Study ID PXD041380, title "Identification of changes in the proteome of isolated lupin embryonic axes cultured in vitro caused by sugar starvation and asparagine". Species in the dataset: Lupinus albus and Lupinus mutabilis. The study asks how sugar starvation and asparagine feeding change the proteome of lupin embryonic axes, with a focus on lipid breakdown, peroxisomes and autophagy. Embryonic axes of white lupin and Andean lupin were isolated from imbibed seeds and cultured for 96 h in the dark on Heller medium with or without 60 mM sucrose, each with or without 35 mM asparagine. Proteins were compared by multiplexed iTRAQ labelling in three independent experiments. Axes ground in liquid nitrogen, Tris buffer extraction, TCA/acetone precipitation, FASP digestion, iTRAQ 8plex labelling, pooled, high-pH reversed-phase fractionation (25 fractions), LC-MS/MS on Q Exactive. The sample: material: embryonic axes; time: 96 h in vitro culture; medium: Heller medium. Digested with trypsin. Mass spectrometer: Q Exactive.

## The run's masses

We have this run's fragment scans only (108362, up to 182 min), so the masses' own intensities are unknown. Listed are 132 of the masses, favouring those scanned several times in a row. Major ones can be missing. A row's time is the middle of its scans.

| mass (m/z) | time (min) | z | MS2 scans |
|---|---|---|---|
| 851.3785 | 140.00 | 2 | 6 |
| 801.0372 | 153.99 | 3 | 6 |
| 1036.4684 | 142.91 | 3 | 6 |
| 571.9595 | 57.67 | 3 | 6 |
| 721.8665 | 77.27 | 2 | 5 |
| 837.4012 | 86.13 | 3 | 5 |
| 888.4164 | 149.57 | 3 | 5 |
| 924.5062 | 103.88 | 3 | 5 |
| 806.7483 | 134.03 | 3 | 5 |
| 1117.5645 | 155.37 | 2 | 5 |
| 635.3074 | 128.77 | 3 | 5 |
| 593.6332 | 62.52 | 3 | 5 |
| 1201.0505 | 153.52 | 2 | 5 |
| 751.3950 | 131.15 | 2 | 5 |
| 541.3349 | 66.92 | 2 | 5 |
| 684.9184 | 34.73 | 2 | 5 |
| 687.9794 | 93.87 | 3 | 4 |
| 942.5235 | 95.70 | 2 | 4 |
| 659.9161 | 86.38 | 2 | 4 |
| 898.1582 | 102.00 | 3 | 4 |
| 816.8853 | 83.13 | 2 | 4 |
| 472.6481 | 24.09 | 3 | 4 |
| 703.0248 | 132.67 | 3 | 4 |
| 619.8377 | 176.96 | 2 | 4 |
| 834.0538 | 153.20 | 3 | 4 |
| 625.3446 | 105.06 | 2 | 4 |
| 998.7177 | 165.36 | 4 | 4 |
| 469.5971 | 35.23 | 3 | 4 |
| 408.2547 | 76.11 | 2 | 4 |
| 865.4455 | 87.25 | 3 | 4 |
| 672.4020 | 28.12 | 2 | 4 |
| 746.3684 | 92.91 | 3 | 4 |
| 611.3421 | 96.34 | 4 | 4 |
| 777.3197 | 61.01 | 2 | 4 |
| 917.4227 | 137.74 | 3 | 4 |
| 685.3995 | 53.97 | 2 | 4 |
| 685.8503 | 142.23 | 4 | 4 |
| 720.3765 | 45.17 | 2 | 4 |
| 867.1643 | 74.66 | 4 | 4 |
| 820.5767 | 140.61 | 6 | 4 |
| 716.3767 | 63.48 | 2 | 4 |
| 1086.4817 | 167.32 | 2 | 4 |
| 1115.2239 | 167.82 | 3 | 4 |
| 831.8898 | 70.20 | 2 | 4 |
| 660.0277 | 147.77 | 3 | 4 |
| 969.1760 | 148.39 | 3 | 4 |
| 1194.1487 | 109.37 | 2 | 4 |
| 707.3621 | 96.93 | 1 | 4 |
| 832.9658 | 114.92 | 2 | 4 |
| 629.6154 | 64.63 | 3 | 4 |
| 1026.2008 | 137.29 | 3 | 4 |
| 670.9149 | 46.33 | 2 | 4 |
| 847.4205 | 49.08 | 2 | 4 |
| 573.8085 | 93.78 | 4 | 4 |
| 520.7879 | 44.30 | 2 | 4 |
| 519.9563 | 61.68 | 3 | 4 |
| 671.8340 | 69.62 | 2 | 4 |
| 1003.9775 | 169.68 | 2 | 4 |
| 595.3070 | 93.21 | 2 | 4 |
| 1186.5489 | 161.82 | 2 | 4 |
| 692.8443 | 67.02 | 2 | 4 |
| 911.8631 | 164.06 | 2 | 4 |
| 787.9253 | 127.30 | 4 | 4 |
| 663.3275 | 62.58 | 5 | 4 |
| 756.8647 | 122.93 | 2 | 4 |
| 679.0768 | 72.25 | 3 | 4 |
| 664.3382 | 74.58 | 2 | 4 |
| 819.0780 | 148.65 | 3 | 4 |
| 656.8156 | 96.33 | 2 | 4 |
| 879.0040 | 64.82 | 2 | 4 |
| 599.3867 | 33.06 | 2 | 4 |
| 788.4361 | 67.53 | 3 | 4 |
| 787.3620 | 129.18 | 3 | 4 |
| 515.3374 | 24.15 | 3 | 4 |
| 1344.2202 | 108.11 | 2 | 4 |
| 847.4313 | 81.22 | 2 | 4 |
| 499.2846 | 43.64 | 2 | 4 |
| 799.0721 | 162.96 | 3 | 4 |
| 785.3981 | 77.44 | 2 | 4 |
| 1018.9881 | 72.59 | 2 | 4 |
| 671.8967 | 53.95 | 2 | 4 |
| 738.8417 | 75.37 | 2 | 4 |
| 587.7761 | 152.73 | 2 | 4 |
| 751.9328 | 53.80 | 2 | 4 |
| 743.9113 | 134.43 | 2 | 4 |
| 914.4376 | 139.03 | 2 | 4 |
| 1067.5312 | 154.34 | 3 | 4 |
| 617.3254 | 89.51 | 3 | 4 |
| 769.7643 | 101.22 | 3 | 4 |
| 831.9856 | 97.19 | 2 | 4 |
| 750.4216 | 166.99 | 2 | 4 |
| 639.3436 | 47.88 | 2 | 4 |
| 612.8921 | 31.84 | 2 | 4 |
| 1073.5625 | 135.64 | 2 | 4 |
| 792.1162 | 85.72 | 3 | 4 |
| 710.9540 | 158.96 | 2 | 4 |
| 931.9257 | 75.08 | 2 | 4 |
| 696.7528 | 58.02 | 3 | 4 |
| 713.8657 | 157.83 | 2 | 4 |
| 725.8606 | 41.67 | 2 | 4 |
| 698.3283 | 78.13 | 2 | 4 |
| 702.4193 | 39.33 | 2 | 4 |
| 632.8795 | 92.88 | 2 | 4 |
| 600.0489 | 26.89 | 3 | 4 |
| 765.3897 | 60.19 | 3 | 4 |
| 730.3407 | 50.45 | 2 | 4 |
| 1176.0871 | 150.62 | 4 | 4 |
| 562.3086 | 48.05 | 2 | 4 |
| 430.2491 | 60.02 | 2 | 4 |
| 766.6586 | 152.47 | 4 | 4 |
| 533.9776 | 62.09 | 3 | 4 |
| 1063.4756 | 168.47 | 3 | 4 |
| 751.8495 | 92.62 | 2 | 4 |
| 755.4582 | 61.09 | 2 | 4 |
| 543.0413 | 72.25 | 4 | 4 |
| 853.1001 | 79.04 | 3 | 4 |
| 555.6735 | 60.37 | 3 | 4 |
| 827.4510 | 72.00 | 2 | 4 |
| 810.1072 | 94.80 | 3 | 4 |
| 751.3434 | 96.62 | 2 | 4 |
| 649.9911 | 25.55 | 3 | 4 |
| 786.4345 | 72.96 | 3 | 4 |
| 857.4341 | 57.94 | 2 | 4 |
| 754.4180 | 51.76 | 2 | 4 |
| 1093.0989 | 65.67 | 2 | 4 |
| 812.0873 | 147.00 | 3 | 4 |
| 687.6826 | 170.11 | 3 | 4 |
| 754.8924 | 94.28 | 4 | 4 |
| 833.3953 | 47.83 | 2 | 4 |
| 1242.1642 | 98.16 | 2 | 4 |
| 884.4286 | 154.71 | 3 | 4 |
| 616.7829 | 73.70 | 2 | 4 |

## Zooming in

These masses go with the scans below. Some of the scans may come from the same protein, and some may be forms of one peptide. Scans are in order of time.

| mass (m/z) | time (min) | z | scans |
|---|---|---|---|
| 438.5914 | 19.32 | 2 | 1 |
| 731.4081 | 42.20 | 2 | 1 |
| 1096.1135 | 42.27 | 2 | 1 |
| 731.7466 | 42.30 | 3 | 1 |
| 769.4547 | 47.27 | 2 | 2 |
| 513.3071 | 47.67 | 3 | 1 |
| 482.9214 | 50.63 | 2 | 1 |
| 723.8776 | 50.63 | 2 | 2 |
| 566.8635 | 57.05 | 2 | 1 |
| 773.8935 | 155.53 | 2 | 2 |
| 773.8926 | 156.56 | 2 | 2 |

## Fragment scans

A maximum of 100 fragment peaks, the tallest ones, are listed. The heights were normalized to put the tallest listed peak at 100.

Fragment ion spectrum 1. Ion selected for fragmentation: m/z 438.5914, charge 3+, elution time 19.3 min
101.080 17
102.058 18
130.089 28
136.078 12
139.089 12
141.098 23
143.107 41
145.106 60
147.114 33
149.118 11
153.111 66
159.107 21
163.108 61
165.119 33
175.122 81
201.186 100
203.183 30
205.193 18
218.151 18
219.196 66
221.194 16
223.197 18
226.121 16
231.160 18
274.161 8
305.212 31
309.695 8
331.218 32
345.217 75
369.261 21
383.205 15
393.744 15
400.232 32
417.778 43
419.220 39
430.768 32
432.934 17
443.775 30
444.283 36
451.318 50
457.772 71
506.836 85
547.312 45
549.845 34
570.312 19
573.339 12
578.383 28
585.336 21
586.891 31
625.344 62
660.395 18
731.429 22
Possible peptides:
1. (+304.21)-RVEPQPQR	60%
Protein: MORF/ORRM1/DAG-like MORF domain-containing protein (Lalb_Chr06g0169261, A0A6A5N2D2, Lupinus albus), if the peptide is right
Peak annotations: 175.122 y1, 345.217 b3(2+), 457.772 b5(2+), 625.344 y5, 400.232 y3, 305.212 whole tag, 231.160 b1(2+), 383.205 y3-17, 393.744 b4(2+)

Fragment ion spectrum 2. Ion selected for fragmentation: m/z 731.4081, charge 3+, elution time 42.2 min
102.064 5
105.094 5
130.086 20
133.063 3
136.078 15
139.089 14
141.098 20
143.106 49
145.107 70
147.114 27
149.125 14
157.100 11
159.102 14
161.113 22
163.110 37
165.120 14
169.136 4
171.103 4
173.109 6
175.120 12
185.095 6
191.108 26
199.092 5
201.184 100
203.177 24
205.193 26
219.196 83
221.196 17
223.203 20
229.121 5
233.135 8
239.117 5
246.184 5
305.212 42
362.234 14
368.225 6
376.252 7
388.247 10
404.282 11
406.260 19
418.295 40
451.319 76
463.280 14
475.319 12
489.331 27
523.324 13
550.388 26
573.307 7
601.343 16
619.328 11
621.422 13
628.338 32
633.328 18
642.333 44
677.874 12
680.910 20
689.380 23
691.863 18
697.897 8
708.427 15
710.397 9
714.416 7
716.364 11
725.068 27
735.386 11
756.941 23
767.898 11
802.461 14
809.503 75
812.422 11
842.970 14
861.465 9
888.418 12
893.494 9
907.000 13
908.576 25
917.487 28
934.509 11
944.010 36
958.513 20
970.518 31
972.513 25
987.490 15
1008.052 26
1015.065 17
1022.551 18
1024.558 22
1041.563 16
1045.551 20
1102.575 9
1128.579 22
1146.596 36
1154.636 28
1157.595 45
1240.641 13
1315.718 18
Possible peptides:
1. (+304.21)-TGPEIDQTHVSTAVK(+304.21) with an M+1 precursor	99%
Protein: Protein kinase domain-containing protein (Lalb_Chr14g0374931, A0A6A4PGI9, Lupinus albus)
Peak annotations: 451.319 y1, 809.503 y5, 642.333 b9(2+), 305.212 whole tag, 1146.596 b8, 917.487 b6, 725.068 parent-18(3+), 550.388 y2, 908.576 y6, 689.380 b4, 1128.579 b8-18, 1045.551 b7, 406.260 b1, 633.328 b9-18(2+), 691.863 b10(2+), 802.461 b5, 463.280 b2, 621.422 y3, 523.324 y7(2+), 812.422 b13-18(2+), 735.386 b11(2+), 893.494 y14(2+)

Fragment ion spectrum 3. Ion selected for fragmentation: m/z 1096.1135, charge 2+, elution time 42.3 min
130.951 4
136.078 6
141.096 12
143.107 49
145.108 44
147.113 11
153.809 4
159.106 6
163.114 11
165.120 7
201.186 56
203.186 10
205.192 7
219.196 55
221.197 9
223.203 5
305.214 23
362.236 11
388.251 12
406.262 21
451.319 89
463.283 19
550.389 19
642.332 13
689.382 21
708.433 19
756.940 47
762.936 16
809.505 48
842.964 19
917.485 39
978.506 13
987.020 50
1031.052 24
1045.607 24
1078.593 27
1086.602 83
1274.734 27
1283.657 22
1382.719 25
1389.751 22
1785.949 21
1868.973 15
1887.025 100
Possible peptides:
1. (+304.21)-TGPEIDQTHVSTAVK(+304.21)	99%
Protein: Protein kinase domain-containing protein (Lalb_Chr14g0374931, A0A6A4PGI9, Lupinus albus)
Peak annotations: 451.319 y1, 809.505 y5, 917.485 b6, 1274.734 y9, 1382.719 b10, 305.214 whole tag, 1389.751 y10, 1283.657 b9, 406.262 b1, 1785.949 y14, 689.382 b4, 550.389 y2, 463.283 b2, 642.332 b9(2+)

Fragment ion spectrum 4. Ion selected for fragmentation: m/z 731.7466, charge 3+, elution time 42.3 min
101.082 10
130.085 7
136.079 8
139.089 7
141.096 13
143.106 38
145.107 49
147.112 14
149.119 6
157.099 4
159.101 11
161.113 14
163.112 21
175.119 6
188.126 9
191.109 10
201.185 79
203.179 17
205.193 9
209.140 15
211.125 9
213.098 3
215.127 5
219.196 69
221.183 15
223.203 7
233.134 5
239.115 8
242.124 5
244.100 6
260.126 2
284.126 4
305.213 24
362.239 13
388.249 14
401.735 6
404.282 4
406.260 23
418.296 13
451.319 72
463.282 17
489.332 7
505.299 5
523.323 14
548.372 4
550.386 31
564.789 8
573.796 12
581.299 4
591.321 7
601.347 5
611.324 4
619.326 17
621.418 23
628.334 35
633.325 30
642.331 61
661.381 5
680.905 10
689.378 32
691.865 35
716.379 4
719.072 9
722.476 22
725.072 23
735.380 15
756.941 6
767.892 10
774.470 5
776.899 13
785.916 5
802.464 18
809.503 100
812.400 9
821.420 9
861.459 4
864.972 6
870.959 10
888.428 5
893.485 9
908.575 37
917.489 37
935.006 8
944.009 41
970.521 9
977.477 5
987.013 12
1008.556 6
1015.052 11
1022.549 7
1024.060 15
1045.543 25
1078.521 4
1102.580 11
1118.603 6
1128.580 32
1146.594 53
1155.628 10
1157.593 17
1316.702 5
Possible peptides:
1. (+304.21)-TGPEIDQTHVSTAVK(+304.21) with an M+2 precursor	99%
Protein: Protein kinase domain-containing protein (Lalb_Chr14g0374931, A0A6A4PGI9, Lupinus albus)
Peak annotations: 809.503 y5, 451.319 y1, 642.331 b9(2+), 1146.594 b8, 917.489 b6, 908.575 y6, 691.865 b10(2+), 1128.580 b8-18, 689.378 b4, 550.386 y2, 633.325 b9-18(2+), 1045.543 b7, 305.213 whole tag, 725.072 parent-18(3+), 406.260 b1, 621.418 y3, 722.476 y4, 802.464 b5, 463.282 b2, 735.380 b11(2+), 523.323 y7(2+), 776.899 b12-18(2+), 870.959 b14(2+), 821.420 b13(2+), 893.485 y14(2+), 239.115 internal TH, 864.972 y13(2+), 1118.603 a8, 661.381 a4, 774.470 a5, 284.126 internal GPE, 260.126 internal STA

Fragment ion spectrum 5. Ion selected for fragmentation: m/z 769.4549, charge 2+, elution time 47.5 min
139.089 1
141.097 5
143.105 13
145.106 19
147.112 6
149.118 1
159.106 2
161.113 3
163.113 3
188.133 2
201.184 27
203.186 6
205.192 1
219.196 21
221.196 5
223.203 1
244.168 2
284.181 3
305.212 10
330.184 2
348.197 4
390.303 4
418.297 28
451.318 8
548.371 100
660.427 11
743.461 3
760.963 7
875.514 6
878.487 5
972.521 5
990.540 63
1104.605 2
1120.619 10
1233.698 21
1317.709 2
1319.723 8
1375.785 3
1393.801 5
Possible peptides:
1. (+304.21)-IEITNDPK(+304.21)	95%
Protein: ornithine carbamoyltransferase (Lalb_Chr14g0369401, A0A6A5NH98, Lupinus albus)
Peak annotations: 548.371 y2, 990.540 b6, 418.297 b1, 660.427 b3, 305.212 whole tag, 1120.619 y7, 451.318 y1, 875.514 b5, 972.521 b6-18, 878.487 y5, 390.303 a1, 743.461 b4-18

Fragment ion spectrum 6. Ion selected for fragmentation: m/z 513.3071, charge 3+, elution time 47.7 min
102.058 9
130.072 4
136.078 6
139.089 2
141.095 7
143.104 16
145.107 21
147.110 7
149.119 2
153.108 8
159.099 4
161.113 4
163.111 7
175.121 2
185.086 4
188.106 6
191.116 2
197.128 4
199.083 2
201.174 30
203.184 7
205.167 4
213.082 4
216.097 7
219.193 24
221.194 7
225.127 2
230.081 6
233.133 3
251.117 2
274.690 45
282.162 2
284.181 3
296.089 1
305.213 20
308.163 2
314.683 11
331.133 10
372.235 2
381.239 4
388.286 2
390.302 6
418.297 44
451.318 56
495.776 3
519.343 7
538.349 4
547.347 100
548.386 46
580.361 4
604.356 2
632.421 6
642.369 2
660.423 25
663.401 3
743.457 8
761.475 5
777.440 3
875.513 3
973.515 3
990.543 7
Same neutral mass as scan 5, in a different charge state and at about the same time. Recurring here: that scan's b1, b3, b5, b6 and y1.
Possible peptides:
1. (+304.21)-IEITNDPK(+304.21)	99%
Protein: ornithine carbamoyltransferase (Lalb_Chr14g0369401, A0A6A5NH98, Lupinus albus)
Peak annotations: 547.347 b2, 451.318 y1, 274.690 y2(2+), 418.297 b1, 660.423 b3, 305.213 whole tag, 743.457 b4-18, 519.343 a2, 216.097 internal TN, 990.543 b6, 390.302 a1, 632.421 a3, 761.475 b4, 875.513 b5, 973.515 b6-17, 663.401 y3, 777.440 y4

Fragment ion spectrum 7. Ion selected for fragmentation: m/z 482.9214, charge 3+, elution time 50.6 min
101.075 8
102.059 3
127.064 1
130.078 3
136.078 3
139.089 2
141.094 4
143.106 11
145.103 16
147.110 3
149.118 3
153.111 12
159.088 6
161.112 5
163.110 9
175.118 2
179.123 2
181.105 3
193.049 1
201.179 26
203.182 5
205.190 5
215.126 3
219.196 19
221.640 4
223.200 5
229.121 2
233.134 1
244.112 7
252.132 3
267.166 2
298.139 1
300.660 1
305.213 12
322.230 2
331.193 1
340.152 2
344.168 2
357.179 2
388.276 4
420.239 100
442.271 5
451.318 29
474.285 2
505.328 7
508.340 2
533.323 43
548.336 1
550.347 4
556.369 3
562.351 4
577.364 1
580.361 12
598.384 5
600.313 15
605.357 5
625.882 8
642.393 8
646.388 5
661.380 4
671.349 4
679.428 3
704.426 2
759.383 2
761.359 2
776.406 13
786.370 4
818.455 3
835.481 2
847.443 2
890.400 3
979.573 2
Possible peptides:
1. (+304.21)-DIQDAC(+45.99)K(+304.21)	99%
Protein: Transaldolase (LLUT_LOCUS31123, A0AAV1Y8K8, Lupinus luteus)
Peak annotations: 420.239 b1, 533.323 b2, 451.318 y1, 600.313 y2, 776.406 b4, 305.213 whole tag, 505.328 a2, 786.370 y4, 671.349 y3, 661.380 b3, 759.383 b4-17, 847.443 b5, 357.179 internal IQD, 300.660 y2(2+)

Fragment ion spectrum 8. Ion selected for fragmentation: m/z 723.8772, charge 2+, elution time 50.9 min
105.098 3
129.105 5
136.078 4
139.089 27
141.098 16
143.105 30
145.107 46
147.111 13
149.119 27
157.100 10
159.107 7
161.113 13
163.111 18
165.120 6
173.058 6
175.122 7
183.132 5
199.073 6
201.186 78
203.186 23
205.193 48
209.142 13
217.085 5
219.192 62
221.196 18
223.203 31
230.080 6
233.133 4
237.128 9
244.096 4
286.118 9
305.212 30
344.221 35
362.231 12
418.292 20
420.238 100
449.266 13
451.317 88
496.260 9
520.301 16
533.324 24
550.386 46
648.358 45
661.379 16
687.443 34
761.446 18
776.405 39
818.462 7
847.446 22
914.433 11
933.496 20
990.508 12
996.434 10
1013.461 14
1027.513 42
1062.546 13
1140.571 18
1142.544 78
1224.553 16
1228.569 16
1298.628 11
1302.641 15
The same neutral mass as scan 7, at another charge and at about the same time. The peaks in common include that scan's b1, b2, b3, b4, b5 and y1.
Possible peptides:
1. (+304.21)-DIQDAC(+45.99)K(+304.21)	99%
Protein: Transaldolase (LLUT_LOCUS31123, A0AAV1Y8K8, Lupinus luteus)
Peak annotations: 420.238 b1, 451.317 y1, 1027.513 y6, 776.405 b4, 305.212 whole tag, 533.324 b2, 847.446 b5, 661.379 b3, 914.433 y5, 996.434 b6

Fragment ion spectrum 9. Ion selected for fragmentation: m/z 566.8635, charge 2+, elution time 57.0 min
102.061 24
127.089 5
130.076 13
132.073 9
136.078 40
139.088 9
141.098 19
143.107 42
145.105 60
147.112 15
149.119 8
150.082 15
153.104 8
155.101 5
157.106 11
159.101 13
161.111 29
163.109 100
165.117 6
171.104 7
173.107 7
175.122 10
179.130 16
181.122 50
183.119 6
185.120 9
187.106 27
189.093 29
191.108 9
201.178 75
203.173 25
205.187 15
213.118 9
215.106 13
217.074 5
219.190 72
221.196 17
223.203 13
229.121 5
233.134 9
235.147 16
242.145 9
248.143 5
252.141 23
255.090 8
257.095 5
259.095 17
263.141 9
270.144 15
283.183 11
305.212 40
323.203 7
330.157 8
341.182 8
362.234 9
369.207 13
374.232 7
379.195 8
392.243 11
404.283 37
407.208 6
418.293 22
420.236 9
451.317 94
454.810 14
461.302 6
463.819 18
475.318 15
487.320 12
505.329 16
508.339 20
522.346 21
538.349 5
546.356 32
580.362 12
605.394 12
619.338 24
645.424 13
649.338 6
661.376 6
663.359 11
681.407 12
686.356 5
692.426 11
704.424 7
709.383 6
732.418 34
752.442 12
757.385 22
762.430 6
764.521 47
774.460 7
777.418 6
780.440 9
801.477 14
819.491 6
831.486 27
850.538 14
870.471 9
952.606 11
Possible peptides: unknown

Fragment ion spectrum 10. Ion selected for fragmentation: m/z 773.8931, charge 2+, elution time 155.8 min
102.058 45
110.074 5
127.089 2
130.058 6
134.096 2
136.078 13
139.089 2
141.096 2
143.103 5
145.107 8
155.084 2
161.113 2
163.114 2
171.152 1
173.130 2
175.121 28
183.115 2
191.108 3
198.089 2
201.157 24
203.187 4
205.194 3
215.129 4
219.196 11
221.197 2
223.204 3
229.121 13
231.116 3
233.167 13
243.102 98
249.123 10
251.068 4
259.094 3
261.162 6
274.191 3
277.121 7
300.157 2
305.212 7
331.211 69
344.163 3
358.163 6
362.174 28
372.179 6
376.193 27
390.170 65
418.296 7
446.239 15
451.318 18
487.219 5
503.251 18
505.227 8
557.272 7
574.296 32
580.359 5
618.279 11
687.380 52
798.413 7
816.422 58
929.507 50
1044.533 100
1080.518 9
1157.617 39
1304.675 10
Possible peptides:
1. (+42.01)-AEFLDLEIQDGVR	99%
Protein: Protein transport protein SEC23 (Lalb_Chr12g0210101, A0A6A4PPI3, Lupinus albus)
Peak annotations: 1044.533 y9, 243.102 b2, 331.211 y3, 390.170 b3, 816.422 y7, 687.380 y6, 929.507 y8, 1157.617 y10, 574.296 y5, 175.121 y1, 362.174 a3, 503.251 b4, 446.239 y4, 233.167 internal FL-28, 229.121 internal LD, 618.279 b5, 249.123 internal EF-28, 1304.675 y11, 505.227 internal EFLD, 277.121 internal EF, 557.272 y5-17, 798.413 y7-18, 358.163 internal DLE, 261.162 internal FL, 274.191 y2

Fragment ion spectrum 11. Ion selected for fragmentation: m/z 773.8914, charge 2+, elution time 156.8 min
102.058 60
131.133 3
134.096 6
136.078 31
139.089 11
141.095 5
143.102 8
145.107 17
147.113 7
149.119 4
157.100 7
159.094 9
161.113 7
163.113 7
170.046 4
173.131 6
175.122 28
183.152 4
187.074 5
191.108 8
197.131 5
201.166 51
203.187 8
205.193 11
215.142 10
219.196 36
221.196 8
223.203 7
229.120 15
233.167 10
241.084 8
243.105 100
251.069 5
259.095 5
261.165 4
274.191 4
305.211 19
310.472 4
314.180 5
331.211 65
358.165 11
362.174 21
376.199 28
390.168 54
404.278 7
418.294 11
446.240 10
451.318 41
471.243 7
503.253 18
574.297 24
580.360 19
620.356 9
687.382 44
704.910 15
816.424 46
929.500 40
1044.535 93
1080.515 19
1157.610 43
Same precursor as scan 10. Recurring here: scan 10's y3, y4, y5, y6, y7, y8, y9 and y10.
Possible peptides:
1. (+42.01)-AEFLDLEIQDGVR	99%
Protein: Protein transport protein SEC23 (Lalb_Chr12g0210101, A0A6A4PPI3, Lupinus albus)
Peak annotations: 1044.535 y9, 331.211 y3, 390.168 b3, 816.424 y7, 687.382 y6, 1157.610 y10, 929.500 y8, 175.122 y1, 574.297 y5, 362.174 a3, 503.253 b4, 229.120 internal LD, 358.165 internal DLE, 446.240 y4, 157.100 internal GV, 314.180 y3-17, 274.191 y2

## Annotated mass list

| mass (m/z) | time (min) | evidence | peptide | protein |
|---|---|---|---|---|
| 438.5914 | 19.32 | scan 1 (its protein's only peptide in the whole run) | (+304.21)-RVEPQPQR (uncertain) | MORF/ORRM1/DAG-like MORF domain-containing protein (A0A6A5N2D2), if the peptide is right (rests on one peptide) |
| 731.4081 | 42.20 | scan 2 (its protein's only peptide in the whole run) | (+304.21)-TGPEIDQTHVSTAVK(+304.21) with an M+1 precursor | Protein kinase domain-containing protein (A0A6A4PGI9) (rests on one peptide) |
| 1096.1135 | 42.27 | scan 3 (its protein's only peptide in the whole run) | (+304.21)-TGPEIDQTHVSTAVK(+304.21) | Protein kinase domain-containing protein (A0A6A4PGI9) (rests on one peptide) |
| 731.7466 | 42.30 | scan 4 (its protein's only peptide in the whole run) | (+304.21)-TGPEIDQTHVSTAVK(+304.21) with an M+2 precursor | Protein kinase domain-containing protein (A0A6A4PGI9) (rests on one peptide) |
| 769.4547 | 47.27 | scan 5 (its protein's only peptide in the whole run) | (+304.21)-IEITNDPK(+304.21) | ornithine carbamoyltransferase (A0A6A5NH98) (rests on one peptide) |
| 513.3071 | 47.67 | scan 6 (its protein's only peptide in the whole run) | (+304.21)-IEITNDPK(+304.21) | ornithine carbamoyltransferase (A0A6A5NH98) (rests on one peptide) |
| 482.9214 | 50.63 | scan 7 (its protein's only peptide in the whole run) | (+304.21)-DIQDAC(+45.99)K(+304.21) | Transaldolase (A0AAV1Y8K8) (rests on one peptide) |
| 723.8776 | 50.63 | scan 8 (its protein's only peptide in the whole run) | (+304.21)-DIQDAC(+45.99)K(+304.21) | Transaldolase (A0AAV1Y8K8) (rests on one peptide) |
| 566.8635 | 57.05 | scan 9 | not assigned | - |
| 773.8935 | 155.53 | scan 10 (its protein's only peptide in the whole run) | (+42.01)-AEFLDLEIQDGVR | Protein transport protein SEC23 (A0A6A4PPI3) (rests on one peptide) |
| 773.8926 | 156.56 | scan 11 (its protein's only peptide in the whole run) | (+42.01)-AEFLDLEIQDGVR | Protein transport protein SEC23 (A0A6A4PPI3) (rests on one peptide) |